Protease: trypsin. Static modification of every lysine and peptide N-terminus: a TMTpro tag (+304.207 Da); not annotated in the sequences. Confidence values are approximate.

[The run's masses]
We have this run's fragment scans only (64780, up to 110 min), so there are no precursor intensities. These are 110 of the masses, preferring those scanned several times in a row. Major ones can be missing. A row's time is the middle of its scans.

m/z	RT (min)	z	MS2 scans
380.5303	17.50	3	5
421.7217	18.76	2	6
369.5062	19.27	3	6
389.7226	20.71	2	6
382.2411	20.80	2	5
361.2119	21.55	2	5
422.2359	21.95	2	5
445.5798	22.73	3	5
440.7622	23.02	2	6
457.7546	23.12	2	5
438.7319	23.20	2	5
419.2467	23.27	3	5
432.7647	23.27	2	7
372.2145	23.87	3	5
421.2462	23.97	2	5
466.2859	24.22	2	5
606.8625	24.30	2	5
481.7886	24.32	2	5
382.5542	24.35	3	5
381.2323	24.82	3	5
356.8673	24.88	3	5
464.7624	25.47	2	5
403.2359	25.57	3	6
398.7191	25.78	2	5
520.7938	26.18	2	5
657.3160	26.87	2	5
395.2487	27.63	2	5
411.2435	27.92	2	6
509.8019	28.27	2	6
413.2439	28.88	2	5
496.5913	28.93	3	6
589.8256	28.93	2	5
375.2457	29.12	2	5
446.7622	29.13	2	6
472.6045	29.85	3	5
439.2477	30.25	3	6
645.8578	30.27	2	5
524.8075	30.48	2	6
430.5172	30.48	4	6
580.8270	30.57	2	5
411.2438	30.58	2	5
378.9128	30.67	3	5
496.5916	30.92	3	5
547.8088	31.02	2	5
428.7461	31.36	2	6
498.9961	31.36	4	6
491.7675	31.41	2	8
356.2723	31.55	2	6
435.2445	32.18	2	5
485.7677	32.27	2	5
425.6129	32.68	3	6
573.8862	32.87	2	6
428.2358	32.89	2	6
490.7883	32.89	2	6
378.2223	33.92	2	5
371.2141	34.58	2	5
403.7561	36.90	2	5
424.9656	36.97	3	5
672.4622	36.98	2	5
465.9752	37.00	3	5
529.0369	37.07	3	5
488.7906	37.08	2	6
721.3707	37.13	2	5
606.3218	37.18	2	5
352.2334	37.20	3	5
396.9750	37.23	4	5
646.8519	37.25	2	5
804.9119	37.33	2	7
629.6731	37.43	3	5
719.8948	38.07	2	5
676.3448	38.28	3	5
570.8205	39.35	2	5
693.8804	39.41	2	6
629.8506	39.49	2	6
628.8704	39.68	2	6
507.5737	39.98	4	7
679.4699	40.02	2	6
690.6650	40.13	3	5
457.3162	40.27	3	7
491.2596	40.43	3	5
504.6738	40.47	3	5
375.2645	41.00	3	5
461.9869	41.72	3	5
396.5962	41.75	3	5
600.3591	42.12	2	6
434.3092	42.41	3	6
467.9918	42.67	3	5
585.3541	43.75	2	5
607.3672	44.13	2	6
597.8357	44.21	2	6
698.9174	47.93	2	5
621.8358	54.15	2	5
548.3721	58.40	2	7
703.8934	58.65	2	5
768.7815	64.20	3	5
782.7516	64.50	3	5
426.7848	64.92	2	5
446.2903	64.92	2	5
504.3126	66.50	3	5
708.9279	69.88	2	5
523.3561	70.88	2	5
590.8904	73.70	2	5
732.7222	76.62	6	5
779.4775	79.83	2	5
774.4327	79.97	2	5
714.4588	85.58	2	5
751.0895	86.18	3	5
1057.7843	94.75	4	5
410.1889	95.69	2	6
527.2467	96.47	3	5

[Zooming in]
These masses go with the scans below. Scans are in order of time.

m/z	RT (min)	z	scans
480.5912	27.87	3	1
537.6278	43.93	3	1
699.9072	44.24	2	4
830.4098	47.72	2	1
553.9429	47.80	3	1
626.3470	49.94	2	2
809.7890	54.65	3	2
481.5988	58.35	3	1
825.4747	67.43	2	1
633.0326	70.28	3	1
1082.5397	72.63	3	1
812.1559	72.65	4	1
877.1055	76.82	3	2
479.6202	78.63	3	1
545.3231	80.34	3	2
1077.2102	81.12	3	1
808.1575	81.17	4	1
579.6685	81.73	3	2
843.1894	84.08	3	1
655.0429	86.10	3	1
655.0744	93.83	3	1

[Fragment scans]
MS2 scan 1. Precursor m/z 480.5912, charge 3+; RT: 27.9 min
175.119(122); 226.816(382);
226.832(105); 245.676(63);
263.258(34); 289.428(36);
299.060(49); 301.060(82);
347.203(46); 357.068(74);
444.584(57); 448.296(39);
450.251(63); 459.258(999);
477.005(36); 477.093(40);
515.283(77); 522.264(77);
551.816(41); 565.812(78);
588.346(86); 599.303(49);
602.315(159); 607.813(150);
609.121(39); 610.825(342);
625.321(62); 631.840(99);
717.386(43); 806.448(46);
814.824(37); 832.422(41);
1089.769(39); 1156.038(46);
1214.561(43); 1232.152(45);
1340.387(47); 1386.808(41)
Matched peaks: y(1) (175.119), y(3) (347.203), precursor-CH4SO³⁺ (459.258), y(5) (588.346), y(6) (717.386), y(7) (832.422)
Call: M[+15.9949]RDELQTAR
Probability correct: 90%

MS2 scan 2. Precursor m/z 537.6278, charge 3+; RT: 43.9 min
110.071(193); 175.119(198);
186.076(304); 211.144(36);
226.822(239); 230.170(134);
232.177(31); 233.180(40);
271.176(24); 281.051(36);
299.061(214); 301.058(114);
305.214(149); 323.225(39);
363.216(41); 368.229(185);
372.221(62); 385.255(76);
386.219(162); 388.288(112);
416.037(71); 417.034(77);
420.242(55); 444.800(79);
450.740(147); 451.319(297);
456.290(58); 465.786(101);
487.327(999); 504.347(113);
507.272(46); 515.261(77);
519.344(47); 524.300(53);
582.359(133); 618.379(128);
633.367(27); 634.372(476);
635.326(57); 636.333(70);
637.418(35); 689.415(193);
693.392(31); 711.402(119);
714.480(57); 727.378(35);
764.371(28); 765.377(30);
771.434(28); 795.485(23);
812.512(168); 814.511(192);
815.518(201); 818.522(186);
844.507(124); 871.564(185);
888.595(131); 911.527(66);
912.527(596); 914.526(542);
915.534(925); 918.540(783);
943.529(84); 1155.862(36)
Matched peaks: imm(H) (110.071), tag ion (305.214), b(4)²⁺ (386.219), b(5)²⁺ (450.740), y(1) (451.319), b(6)²⁺ (515.261), b(2) (519.344), y(2) (582.359), b(3) (634.372), y(3)-H2O (693.392), y(3) (711.402), b(4) (771.434)
Call: TLDHEEMK
Probability correct: 99%

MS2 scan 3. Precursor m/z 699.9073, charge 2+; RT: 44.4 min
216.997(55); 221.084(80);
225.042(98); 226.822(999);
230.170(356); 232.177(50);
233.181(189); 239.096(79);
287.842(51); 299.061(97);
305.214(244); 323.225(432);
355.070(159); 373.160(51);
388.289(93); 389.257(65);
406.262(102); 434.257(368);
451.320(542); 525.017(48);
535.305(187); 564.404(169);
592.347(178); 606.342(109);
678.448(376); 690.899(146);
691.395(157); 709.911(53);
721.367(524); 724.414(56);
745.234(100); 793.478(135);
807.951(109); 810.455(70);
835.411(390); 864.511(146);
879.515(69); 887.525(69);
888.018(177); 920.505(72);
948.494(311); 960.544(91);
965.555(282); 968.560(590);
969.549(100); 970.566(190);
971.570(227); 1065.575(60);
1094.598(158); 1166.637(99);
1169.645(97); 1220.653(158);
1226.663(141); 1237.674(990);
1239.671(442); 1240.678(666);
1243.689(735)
Matched peaks: tag ion (305.214), a(1) (406.262), b(1) (434.257), y(1) (451.320), b(2) (535.305), y(2) (564.404), b(3) (606.342), y(3) (678.448), precursor-H2O²⁺ (690.899), precursor-NH3²⁺ (691.395), b(4) (721.367), y(4) (793.478), b(5) (835.411), y(5) (864.511), a(6) (920.505), b(6) (948.494), y(6) (965.555)
Call: ETADNLK
Probability correct: 99%

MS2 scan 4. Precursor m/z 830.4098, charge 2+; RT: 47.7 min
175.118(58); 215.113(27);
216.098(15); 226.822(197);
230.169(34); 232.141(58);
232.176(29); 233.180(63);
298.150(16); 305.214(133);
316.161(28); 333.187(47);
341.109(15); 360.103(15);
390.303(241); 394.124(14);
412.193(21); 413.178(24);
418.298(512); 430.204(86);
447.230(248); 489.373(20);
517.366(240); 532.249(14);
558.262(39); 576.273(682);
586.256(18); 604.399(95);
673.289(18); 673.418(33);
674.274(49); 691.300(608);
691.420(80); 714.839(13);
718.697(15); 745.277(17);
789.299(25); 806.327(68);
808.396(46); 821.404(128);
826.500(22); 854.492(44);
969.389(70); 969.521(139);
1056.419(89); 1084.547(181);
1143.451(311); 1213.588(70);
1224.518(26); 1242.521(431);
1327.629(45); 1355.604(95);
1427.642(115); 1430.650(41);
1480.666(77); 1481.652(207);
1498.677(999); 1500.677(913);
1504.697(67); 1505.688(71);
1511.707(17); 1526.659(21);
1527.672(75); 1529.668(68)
Matched peaks: y(1) (175.118), y(2)-NH3 (215.113), int. NT (216.098), y(2) (232.141), tag ion (305.214), y(3)-NH3 (316.161), y(3) (333.187), int. DDE (360.103), a(1) (390.303), int. YDD (394.124), b(1) (418.298), y(4)-NH3 (430.204), y(4) (447.230), a(2) (489.373), b(2) (517.366), y(5)-H2O (558.262), y(5) (576.273), b(3) (604.399), y(6)-H2O (673.289), b(4)-H2O (673.418), y(6)-NH3 (674.274), y(6) (691.300), y(7)-NH3 (789.299), y(7) (806.327), precursor-H2O²⁺ (821.404), a(5) (826.500), b(5) (854.492), y(8) (969.389), b(6) (969.521), y(9) (1056.419), b(7) (1084.547), y(10) (1143.451), b(8) (1213.588), y(11)-H2O (1224.518), y(11) (1242.521), b(9) (1327.629)
Call: IVSSYDDENTGR
Probability correct: 99%

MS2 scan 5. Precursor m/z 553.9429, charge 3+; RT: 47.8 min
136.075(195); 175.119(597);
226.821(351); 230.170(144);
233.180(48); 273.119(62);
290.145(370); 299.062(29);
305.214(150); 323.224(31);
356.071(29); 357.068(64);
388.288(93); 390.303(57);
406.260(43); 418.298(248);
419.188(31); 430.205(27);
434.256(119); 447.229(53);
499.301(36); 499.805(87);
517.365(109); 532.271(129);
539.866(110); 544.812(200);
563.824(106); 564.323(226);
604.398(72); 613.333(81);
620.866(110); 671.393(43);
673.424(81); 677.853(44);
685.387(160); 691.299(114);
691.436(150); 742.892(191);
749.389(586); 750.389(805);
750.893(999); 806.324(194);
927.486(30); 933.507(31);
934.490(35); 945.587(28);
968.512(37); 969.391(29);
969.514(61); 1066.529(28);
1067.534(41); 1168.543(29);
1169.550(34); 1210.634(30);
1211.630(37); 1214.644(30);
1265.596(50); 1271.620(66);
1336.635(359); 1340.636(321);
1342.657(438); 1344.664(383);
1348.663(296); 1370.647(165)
Same neutral mass as scan 4, at another charge and at about the same time. The peaks in common include scan 4's b(2), b(3), b(6), y(1), y(4), y(6), y(7) and y(8).
Matched peaks: imm(Y) (136.075), y(1) (175.119), int. NTG (273.119), tag ion (305.214), a(1) (390.303), b(1) (418.298), y(4)-NH3 (430.205), y(4) (447.229), b(2) (517.365), b(3) (604.398), b(4)-H2O (673.424), y(6) (691.299), b(4) (691.436), y(7) (806.324), y(8) (969.391), b(6) (969.514), b(7)-H2O (1066.529)
Call: IVSSYDDENTGR
Probability correct: 99%

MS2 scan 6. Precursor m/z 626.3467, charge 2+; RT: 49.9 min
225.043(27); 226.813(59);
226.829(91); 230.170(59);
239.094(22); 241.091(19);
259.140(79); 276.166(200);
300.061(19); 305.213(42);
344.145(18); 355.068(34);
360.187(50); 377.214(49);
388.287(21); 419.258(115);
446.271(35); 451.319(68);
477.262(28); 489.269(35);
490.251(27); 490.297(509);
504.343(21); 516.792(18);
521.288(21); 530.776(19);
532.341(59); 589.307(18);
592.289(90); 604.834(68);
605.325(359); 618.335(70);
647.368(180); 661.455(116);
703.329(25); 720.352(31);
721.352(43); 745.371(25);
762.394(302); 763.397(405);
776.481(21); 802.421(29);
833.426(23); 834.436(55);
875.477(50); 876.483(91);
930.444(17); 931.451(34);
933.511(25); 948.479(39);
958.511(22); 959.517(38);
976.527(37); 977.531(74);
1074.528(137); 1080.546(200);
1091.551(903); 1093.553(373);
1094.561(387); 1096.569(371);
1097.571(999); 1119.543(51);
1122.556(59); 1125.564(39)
Matched peaks: y(2)-NH3 (259.140), y(2) (276.166), tag ion (305.213), int. LDD (344.145), y(3)-NH3 (360.187), y(3) (377.214), b(1) (419.258), y(4) (490.297), a(2) (504.343), b(2) (532.341), y(5) (605.325), b(3) (647.368), y(6)-NH3 (703.329), y(6) (720.352), b(4)-NH3 (745.371), b(4) (762.394), b(5) (875.477), b(6)-H2O (958.511), b(6) (976.527)
Call: NLDDITTR
Probability correct: 99%

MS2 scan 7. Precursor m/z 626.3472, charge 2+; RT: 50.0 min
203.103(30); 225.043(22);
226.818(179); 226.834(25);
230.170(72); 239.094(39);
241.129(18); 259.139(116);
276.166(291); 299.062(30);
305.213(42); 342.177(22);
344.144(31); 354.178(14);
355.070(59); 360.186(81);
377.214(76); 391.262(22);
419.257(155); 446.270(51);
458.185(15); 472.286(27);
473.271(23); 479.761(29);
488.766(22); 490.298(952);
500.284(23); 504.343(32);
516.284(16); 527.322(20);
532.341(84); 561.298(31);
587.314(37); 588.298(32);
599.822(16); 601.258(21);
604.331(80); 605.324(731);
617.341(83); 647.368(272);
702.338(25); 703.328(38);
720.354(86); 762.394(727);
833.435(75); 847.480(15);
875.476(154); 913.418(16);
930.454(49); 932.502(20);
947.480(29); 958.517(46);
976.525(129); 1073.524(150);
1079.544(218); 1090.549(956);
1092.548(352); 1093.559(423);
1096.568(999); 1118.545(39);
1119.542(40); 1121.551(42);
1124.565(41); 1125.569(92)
Same precursor as scan 6 and at about the same time. Shared peaks include that scan's b(4), b(5), b(6), y(2), y(3), y(4), y(5) and y(6).
Matched peaks: int. TT (203.103), y(2)-NH3 (259.139), y(2) (276.166), tag ion (305.213), int. LDD (344.144), y(3)-NH3 (360.186), y(3) (377.214), a(1) (391.262), b(1) (419.257), y(4)-H2O (472.286), y(4)-NH3 (473.271), y(4) (490.298), a(2) (504.343), b(2) (532.341), y(5)-H2O (587.314), y(5)-NH3 (588.298), y(5) (605.324), precursor-H2O²⁺ (617.341), b(3) (647.368), y(6)-H2O (702.338), y(6)-NH3 (703.328), y(6) (720.354), b(4) (762.394), y(7) (833.435), a(5) (847.480), b(5) (875.476), b(6)-H2O (958.517), b(6) (976.525)
Call: NLDDITTR
Probability correct: 99%

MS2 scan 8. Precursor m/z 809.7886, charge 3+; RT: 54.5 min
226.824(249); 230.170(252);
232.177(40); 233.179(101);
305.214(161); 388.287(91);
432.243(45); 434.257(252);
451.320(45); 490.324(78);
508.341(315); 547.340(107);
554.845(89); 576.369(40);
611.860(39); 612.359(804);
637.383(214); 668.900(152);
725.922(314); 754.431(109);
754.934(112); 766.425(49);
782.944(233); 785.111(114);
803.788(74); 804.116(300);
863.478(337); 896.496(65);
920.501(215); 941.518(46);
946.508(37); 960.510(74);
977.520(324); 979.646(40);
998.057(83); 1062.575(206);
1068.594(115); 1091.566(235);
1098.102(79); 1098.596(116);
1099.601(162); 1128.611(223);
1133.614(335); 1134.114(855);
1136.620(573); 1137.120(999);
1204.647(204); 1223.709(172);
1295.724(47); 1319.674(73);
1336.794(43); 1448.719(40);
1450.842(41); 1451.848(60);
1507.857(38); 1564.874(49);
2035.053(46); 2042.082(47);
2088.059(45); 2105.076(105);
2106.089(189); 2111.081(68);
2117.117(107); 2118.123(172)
Matched peaks: tag ion (305.214), y(5)²⁺ (432.243), b(1) (434.257), b(3)²⁺ (490.324), y(2) (508.341), b(2) (547.340), b(4)²⁺ (554.845), b(5)²⁺ (612.359), y(3) (637.383), b(6)²⁺ (668.900), b(7)²⁺ (725.922), b(8)²⁺ (754.431), b(8)²⁺+i (754.934), y(4) (766.425), b(9)²⁺ (782.944), precursor-H2O³⁺ (803.788), precursor-NH3³⁺ (804.116), y(5) (863.478), y(6) (920.501), b(12)²⁺ (960.510), y(7) (977.520), b(3) (979.646), y(8) (1091.566), y(9) (1204.647), b(5) (1223.709), y(10) (1319.674), b(6) (1336.794), y(11) (1448.719), b(7) (1450.842), b(7)+i (1451.848), b(8) (1507.857), b(9) (1564.874)
Call: ELKEDINGGPEEKG
Probability correct: 99%

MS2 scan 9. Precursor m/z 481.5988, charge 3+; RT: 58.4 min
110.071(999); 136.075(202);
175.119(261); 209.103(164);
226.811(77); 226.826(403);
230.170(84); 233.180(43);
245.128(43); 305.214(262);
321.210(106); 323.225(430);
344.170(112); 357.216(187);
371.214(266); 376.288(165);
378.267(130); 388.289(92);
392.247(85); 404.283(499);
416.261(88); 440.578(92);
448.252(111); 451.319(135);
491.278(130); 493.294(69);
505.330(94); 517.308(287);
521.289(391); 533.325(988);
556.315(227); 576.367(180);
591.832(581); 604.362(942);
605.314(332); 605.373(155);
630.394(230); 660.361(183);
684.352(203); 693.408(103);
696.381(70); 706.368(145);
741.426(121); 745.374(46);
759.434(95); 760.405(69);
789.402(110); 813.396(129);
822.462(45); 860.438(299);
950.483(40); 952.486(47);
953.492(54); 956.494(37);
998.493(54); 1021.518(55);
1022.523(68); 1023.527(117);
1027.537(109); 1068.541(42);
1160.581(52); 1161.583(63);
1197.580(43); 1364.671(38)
Matched peaks: imm(Y) (136.075), y(1) (175.119), tag ion (305.214), y(6)-H2O²⁺ (371.214), b(1) (392.247), y(3) (416.261), a(2) (493.294), y(4) (517.308), b(2) (521.289), y(5) (630.394), b(3) (684.352), y(6)-H2O (741.426), y(6) (759.434), b(4) (813.396), b(6) (1027.537)
Call: SEYELTQLR
Probability correct: 99%

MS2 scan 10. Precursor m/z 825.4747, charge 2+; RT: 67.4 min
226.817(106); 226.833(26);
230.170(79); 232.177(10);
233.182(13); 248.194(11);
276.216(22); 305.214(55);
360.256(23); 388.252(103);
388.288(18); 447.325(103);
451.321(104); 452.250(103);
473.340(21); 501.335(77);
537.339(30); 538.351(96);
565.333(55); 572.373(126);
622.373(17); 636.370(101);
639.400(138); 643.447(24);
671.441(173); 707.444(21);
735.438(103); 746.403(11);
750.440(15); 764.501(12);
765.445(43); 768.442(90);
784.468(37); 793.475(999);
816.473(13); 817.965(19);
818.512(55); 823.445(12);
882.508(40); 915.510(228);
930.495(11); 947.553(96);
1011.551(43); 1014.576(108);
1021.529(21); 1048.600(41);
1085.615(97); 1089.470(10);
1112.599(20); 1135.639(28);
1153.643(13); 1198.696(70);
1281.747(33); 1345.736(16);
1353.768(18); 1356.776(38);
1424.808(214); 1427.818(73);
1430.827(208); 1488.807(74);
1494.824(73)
Matched peaks: tag ion (305.214), y(1) (451.321), b(1) (452.250), b(2)-CH4SO (501.335), a(2) (537.339), y(2) (538.351), b(2) (565.333), b(3)-CH4SO (572.373), y(3)-NH3 (622.373), b(3) (636.370), y(3) (639.400), b(4)-CH4SO (671.441), a(4) (707.444), b(4) (735.438), y(4) (768.442), precursor-CH4SO²⁺ (793.475), precursor-H2O²⁺ (816.473), b(5)-CH4SO (818.512), b(5) (882.508), y(5) (915.510), b(6)-CH4SO (947.553), b(6) (1011.551), y(6) (1014.576), b(7)-CH4SO (1048.600), y(7) (1085.615), b(7) (1112.599), b(8)-CH4SO (1135.639), y(8) (1198.696)
Call: M[+15.9949]IAVFETSK
Probability correct: 99%

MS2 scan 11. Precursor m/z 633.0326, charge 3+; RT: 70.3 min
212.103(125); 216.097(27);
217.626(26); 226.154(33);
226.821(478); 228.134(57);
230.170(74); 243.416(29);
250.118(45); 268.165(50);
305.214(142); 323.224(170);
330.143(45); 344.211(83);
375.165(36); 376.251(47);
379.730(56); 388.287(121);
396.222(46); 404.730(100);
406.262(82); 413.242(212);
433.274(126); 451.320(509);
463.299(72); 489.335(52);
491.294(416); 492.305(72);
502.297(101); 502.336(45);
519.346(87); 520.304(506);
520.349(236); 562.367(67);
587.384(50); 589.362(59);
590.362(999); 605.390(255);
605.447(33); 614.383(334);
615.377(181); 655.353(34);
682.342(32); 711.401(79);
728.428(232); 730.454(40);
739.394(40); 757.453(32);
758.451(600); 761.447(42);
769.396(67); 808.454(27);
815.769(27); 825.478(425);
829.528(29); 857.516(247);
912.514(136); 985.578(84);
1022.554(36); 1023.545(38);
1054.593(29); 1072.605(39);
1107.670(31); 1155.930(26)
Matched peaks: int. PN (212.103), int. QS (216.097), int. VQ (228.134), int. VPA (268.165), tag ion (305.214), int. PNY (375.165), int. PAVQ (396.222), y(4)-NH3²⁺ (404.730), y(4)²⁺ (413.242), y(1) (451.320), a(1) (463.299), b(1) (491.294), a(2) (562.367), b(2) (590.362), y(2) (614.383), y(3)-NH3 (711.401), y(3) (728.428), a(4) (730.454), b(4) (758.451), y(4)-NH3 (808.454), y(4) (825.478), a(5) (829.528), b(5) (857.516), y(5) (912.514), b(6) (985.578), y(6)-H2O (1022.554), y(6)-NH3 (1023.545), b(7)-H2O (1054.593), b(7) (1072.605)
Call: WVPAVQSPNYK
Probability correct: 99%

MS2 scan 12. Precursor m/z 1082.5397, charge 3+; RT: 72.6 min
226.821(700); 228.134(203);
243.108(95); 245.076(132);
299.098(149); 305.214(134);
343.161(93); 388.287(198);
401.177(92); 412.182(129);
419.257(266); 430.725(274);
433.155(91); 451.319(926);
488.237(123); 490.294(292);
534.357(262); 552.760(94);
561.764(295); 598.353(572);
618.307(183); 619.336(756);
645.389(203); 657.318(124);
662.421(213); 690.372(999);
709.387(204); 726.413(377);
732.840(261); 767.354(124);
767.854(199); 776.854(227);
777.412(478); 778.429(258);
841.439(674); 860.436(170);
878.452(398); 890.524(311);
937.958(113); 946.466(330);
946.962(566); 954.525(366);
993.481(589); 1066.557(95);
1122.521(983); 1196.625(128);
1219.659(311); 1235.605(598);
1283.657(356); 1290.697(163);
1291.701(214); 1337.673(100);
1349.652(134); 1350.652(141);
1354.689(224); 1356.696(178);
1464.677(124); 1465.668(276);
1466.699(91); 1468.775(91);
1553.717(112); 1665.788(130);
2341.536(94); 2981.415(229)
Matched peaks: int. LN (228.134), int. NQ (243.108), int. DE (245.076), tag ion (305.214), int. LND (343.161), int. ASNQ (401.177), b(1) (419.257), int. STDE (433.155), y(1) (451.319), b(2) (490.294), y(2)-CH4SO (534.357), y(2) (598.353), b(3) (619.336), b(4) (690.372), y(3)-NH3 (709.387), y(3) (726.413), b(5) (777.412), y(4) (841.439), b(6)-H2O (860.436), b(6) (878.452), y(5)-CH4SO (890.524), y(5) (954.525), b(7) (993.481), b(8) (1122.521), y(7) (1196.625), y(8)-CH4SO (1219.659), b(9) (1235.605), y(8) (1283.657), y(9)-CH4SO (1290.697), y(9)-CH4SO+i (1291.701), y(9)-NH3 (1337.673), b(10) (1349.652), b(10)+i (1350.652), y(9) (1354.689), b(11) (1464.677)
Call: NAEASTDELNDSLNLASNQLDQM[+15.9949]K
Probability correct: 99%

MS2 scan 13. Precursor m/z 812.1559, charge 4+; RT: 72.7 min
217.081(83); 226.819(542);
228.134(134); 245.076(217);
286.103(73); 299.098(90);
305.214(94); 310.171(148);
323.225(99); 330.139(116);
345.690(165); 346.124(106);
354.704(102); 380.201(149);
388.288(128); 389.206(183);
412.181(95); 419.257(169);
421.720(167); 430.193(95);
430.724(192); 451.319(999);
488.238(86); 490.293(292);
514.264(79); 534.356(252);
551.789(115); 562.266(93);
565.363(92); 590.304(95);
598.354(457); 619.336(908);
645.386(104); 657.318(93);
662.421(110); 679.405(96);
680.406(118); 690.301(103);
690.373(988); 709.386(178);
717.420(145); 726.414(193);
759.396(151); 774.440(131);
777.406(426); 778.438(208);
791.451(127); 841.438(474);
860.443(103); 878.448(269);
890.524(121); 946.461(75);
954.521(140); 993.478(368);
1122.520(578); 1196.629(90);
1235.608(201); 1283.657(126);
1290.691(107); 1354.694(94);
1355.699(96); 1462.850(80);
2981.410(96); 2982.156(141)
The same neutral mass as scan 12, at another charge and at about the same time. The peaks in common include scan 12's y(1), y(2), y(3), y(4), y(5), y(7), y(8) and y(9).
Matched peaks: int. TD (217.081), int. LN (228.134), int. DE (245.076), tag ion (305.214), int. SNQ (330.139), int. TDE (346.124), b(1) (419.257), int. LNDS (430.193), y(1) (451.319), b(2) (490.293), y(2)-CH4SO (534.356), y(7)-NH3²⁺ (590.304), y(2) (598.354), b(3) (619.336), b(4) (690.373), y(3)-NH3 (709.386), y(3) (726.414), b(5)-H2O (759.396), b(5) (777.406), y(4) (841.438), b(6)-H2O (860.443), b(6) (878.448), y(5)-CH4SO (890.524), y(5) (954.521), b(7) (993.478), b(8) (1122.520), y(7) (1196.629), b(9) (1235.608), y(8) (1283.657), y(9)-CH4SO (1290.691), y(9) (1354.694), y(9)+i (1355.699)
Call: NAEASTDELNDSLNLASNQLDQM[+15.9949]K
Probability correct: 99%

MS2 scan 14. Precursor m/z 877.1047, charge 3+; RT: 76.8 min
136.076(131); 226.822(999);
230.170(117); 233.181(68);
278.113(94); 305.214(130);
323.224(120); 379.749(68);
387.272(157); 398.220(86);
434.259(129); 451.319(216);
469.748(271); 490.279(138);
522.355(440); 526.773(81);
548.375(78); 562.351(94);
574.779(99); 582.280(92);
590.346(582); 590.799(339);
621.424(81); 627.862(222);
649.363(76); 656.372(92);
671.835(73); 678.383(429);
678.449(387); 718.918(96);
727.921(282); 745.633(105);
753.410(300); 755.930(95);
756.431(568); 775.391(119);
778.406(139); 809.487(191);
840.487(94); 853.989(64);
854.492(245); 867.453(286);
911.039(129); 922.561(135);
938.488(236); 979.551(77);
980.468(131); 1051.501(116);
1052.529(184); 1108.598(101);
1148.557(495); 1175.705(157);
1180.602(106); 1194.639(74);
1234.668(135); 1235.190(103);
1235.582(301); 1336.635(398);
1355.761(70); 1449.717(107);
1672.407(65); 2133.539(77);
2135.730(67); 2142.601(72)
Matched peaks: imm(Y) (136.076), tag ion (305.214), y(3) (387.272), b(1) (434.259), a(3) (562.351), y(10)²⁺ (574.779), b(3) (590.346), y(5) (649.363), b(4) (753.410), y(6) (778.406), b(5) (867.453), b(6) (938.488), y(8) (980.468), y(9) (1051.501), b(7) (1052.529), y(10) (1148.557), b(8) (1180.602), y(11) (1235.582), y(12) (1336.635), y(13) (1449.717)
Call: EGVYNANQLTSPASDEFDLVR
Probability correct: 99%

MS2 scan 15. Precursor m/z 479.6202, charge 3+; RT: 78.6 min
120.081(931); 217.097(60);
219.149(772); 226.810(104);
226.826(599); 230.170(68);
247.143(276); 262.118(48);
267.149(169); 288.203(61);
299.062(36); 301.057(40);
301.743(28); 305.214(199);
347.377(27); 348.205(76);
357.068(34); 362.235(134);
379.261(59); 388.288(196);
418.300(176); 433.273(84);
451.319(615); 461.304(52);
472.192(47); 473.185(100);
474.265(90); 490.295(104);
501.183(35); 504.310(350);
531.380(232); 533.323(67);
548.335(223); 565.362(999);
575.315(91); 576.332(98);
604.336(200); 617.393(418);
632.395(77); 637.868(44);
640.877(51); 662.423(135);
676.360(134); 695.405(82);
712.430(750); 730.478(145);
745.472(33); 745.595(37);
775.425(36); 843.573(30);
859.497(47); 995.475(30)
Matched peaks: y(2) (288.203), tag ion (305.214), b(1) (418.300), y(4) (474.265), b(2) (531.380), y(5) (575.315), b(3) (662.423), y(6) (676.360), y(7) (775.425)
Call: LLMVTTGEIR
Probability correct: 90%

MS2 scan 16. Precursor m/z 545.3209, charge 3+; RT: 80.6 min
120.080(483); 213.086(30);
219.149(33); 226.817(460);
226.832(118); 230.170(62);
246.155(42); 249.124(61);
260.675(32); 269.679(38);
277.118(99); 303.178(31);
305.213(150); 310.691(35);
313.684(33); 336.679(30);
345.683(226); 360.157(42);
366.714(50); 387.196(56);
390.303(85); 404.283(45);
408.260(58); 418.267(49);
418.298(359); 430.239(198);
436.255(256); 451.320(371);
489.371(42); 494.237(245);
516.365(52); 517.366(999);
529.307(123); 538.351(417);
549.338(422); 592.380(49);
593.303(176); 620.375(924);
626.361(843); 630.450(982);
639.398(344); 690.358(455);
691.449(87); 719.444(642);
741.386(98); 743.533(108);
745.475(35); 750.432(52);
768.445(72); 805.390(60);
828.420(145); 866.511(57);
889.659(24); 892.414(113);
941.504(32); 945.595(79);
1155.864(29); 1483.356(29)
Relative to scan 10, the neutral mass is about 15.99 Da lighter. Shared peaks include that scan's y(1), y(2), y(3) and y(4). Shifted by that mass: scan 10's b(1) to 436.255, b(2) to 549.338, b(3) to 620.375, b(4) to 719.444, b(5) to 866.511.
Matched peaks: imm(F) (120.080), y(2)-H2O²⁺ (260.675), y(2)²⁺ (269.679), tag ion (305.213), a(1) (408.260), b(1) (436.255), y(1) (451.320), y(2) (538.351), b(2) (549.338), a(3) (592.380), b(3) (620.375), y(3) (639.398), a(4) (691.449), b(4) (719.444), y(4)-H2O (750.432), y(4) (768.445), b(5) (866.511)
Call: MIAVFETSK
Probability correct: 99%

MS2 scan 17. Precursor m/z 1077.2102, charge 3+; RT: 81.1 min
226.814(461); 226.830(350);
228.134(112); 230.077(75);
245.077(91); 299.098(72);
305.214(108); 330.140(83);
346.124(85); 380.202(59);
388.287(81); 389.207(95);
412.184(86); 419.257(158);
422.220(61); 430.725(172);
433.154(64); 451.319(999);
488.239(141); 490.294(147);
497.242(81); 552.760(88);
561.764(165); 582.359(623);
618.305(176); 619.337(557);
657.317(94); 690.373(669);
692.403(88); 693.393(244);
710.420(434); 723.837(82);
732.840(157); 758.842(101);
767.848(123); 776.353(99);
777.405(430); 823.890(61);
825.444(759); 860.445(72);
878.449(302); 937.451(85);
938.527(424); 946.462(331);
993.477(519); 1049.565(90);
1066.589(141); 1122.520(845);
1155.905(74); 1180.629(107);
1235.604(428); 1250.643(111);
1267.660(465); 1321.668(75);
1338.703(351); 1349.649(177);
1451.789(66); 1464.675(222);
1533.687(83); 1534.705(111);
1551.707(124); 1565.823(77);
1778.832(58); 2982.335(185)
Against scan 13, this peptide measures about 15.99 Da lighter. Recurring here: that scan's b(3), b(4), b(5), b(6), b(7), b(8), b(9) and y(1). Shifted by that mass: that scan's y(2) to 582.359, y(3) to 710.420, y(4) to 825.444, y(5) to 938.527, y(7) to 1180.629.
Matched peaks: int. LN (228.134), int. ND (230.077), int. DE (245.077), tag ion (305.214), int. SNQ (330.140), int. TDE (346.124), b(1) (419.257), int. STDE (433.154), y(1) (451.319), b(2) (490.294), y(2) (582.359), b(3) (619.337), b(4) (690.373), y(3)-H2O (692.403), y(3)-NH3 (693.393), y(3) (710.420), b(5) (777.405), y(4) (825.444), b(6)-H2O (860.445), b(6) (878.449), y(5) (938.527), b(7) (993.477), y(6)-NH3 (1049.565), y(6) (1066.589), b(8) (1122.520), y(7) (1180.629), b(9) (1235.604), y(8)-NH3 (1250.643), y(8) (1267.660), y(9)-NH3 (1321.668), y(9) (1338.703), b(10) (1349.649), y(10) (1451.789), b(11) (1464.675), b(12)-H2O (1533.687), b(12) (1551.707), y(11) (1565.823), b(14) (1778.832)
Call: NAEASTDELNDSLNLASNQLDQMK
Probability correct: 99%

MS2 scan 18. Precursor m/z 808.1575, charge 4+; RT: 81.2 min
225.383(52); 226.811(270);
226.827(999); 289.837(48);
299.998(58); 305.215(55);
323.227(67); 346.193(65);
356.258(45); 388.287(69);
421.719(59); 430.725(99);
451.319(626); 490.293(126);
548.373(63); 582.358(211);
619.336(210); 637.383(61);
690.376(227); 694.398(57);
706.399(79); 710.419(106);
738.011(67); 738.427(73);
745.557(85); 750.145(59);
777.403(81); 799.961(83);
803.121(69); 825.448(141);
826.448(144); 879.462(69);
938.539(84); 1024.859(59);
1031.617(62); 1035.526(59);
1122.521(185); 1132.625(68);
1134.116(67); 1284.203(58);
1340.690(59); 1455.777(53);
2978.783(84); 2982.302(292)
The same neutral mass as scan 17, at another charge and at about the same time. Shared peaks include that scan's b(3), b(4), b(5), b(8), y(1), y(2), y(3) and y(4).
Matched peaks: tag ion (305.215), y(1) (451.319), b(2) (490.293), y(2) (582.358), b(3) (619.336), b(4) (690.376), y(3) (710.419), b(5) (777.403), y(4) (825.448), y(4)+i (826.448), b(8) (1122.521)
Call: NAEASTDELNDSLNLASNQLDQMK
Probability correct: 90%

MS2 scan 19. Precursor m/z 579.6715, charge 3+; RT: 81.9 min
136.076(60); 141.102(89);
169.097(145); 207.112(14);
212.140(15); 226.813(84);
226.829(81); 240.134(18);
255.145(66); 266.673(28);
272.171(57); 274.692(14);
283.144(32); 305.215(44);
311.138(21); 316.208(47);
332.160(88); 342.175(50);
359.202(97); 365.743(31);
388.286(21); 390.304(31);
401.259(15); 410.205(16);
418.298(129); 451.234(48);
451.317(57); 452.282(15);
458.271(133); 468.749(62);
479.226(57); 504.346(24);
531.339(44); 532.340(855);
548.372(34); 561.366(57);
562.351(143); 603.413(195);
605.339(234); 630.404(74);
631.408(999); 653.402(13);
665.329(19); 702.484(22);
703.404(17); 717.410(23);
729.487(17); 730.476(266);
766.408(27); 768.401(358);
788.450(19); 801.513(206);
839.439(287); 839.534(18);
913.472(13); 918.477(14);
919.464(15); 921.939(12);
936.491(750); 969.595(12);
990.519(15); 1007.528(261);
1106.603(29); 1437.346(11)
Matched peaks: imm(Y) (136.076), int. AP-CO (141.102), int. AP (169.097), int. APA (240.134), y(2)-NH3 (255.145), y(2) (272.171), int. YF-CO (283.144), tag ion (305.215), int. YF (311.138), int. PAY (332.160), y(3)-NH3 (342.175), y(3) (359.202), a(1) (390.304), int. YFV (410.205), b(1) (418.298), y(4) (458.271), y(8)²⁺ (468.749), int. PAYF (479.226), a(2) (504.346), b(2) (532.340), a(3) (603.413), y(5) (605.339), b(3) (631.408), int. PAYFVS (665.329), a(4) (702.484), b(4) (730.476), y(6) (768.401), b(5) (801.513), y(7) (839.439), y(8)-H2O (918.477), y(8)-NH3 (919.464), y(8) (936.491), b(7) (969.595), y(9) (1007.528), y(10) (1106.603)
Call: INVVAPAYFVSPR
Probability correct: 99%

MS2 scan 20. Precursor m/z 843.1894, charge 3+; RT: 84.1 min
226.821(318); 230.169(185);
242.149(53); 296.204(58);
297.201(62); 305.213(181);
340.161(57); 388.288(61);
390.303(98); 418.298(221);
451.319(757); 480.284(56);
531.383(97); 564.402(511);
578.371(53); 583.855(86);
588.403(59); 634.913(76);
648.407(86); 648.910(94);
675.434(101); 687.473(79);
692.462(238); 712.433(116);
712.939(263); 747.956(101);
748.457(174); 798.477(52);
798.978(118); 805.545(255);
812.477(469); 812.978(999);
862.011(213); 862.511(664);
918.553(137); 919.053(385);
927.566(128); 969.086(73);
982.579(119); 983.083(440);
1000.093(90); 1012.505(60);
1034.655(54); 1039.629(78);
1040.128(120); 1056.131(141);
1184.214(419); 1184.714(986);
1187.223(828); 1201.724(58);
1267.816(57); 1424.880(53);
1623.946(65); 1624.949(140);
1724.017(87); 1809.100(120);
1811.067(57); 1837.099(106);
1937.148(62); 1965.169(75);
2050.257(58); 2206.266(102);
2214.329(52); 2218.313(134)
Matched peaks: tag ion (305.213), int. PNQ (340.161), a(1) (390.303), b(1) (418.298), y(1) (451.319), b(2) (531.383), y(2) (564.402), b(3) (588.403), b(9)²⁺ (648.407), b(9)²⁺+i (648.910), y(3)-NH3 (675.434), b(4) (687.473), y(3) (692.462), b(10)²⁺ (712.433), b(11)²⁺ (747.956), b(11)²⁺+i (748.457), y(4) (805.545), b(12)²⁺ (812.477), b(13)²⁺ (862.011), b(14)²⁺ (918.553), b(15)²⁺ (982.579), b(12) (1623.946)
Call: ILGVRPNQIQAEVLQIK
Probability correct: 99%

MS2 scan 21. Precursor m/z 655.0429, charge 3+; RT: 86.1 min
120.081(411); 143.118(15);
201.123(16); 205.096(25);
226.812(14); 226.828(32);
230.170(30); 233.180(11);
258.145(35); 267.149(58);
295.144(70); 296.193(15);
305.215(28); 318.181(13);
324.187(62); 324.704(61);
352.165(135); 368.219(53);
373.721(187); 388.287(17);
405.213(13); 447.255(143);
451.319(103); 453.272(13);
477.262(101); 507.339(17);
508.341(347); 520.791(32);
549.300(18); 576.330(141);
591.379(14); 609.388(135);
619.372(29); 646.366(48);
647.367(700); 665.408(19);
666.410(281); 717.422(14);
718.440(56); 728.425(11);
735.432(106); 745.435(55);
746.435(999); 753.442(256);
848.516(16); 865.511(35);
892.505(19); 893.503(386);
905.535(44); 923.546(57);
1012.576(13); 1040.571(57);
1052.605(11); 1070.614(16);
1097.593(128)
Matched peaks: imm(F) (120.081), int. LS (201.123), int. FG (205.096), int. GLS (258.145), int. FF-CO (267.149), int. FF (295.144), y(3)-H2O²⁺ (296.193), tag ion (305.215), int. AVF (318.181), y(4)-H2O²⁺ (324.704), int. FFG (352.165), y(5)-H2O²⁺ (368.219), int. FGLS (405.213), y(1) (451.319), y(7)-H2O²⁺ (453.272), b(2) (477.262), y(2) (508.341), b(3) (576.330), y(3)-H2O (591.379), y(3) (609.388), a(4) (619.372), b(4) (647.367), y(4) (666.410), a(5) (718.440), b(5)-H2O (728.425), y(5)-H2O (735.432), b(5) (746.435), y(5) (753.442), y(6)-H2O (848.516), a(6) (865.511), b(6) (893.503), y(7)-H2O (905.535), y(7) (923.546), a(7) (1012.576), b(7) (1040.571), y(8)-H2O (1052.605), y(8) (1070.614), b(8) (1097.593)
Call: GDVAVFFGLSGTGK
Probability correct: 99%

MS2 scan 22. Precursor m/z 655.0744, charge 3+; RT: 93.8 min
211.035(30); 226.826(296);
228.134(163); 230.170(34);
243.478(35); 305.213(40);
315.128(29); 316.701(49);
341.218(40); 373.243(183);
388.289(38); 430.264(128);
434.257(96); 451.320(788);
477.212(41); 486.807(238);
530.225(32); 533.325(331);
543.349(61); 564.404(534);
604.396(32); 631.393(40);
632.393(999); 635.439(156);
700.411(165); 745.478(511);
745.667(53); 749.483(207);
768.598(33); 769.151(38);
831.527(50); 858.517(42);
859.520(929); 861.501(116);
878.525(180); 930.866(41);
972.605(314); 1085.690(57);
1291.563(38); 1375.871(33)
Matched peaks: int. IN (228.134), tag ion (305.213), int. ENA (315.128), int. INL (341.218), b(1) (434.257), y(1) (451.320), b(2) (533.325), y(2) (564.404), a(3) (604.396), b(3) (632.393), y(3) (635.439), b(4) (745.478), y(4) (749.483), a(5) (831.527), b(5) (859.520), y(5)-NH3 (861.501), y(5) (878.525), b(6) (972.605), b(7) (1085.690)
Call: EVVINLIENAIK
Probability correct: 99%

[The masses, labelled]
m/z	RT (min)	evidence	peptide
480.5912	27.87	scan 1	M[+15.9949]RDELQTAR
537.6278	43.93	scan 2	TLDHEEMK
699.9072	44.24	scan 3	ETADNLK
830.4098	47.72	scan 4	IVSSYDDENTGR
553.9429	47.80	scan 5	IVSSYDDENTGR
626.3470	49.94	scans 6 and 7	NLDDITTR
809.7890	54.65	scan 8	ELKEDINGGPEEKG
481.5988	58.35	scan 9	SEYELTQLR
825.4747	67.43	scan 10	M[+15.9949]IAVFETSK
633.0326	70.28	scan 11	WVPAVQSPNYK
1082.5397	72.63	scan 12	NAEASTDELNDSLNLASNQLDQM[+15.9949]K
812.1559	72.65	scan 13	NAEASTDELNDSLNLASNQLDQM[+15.9949]K
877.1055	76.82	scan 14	EGVYNANQLTSPASDEFDLVR
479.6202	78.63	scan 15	LLMVTTGEIR
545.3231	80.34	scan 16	MIAVFETSK
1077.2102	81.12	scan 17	NAEASTDELNDSLNLASNQLDQMK
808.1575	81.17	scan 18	NAEASTDELNDSLNLASNQLDQMK
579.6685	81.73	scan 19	INVVAPAYFVSPR
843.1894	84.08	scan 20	ILGVRPNQIQAEVLQIK
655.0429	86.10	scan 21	GDVAVFFGLSGTGK
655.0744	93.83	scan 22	EVVINLIENAIK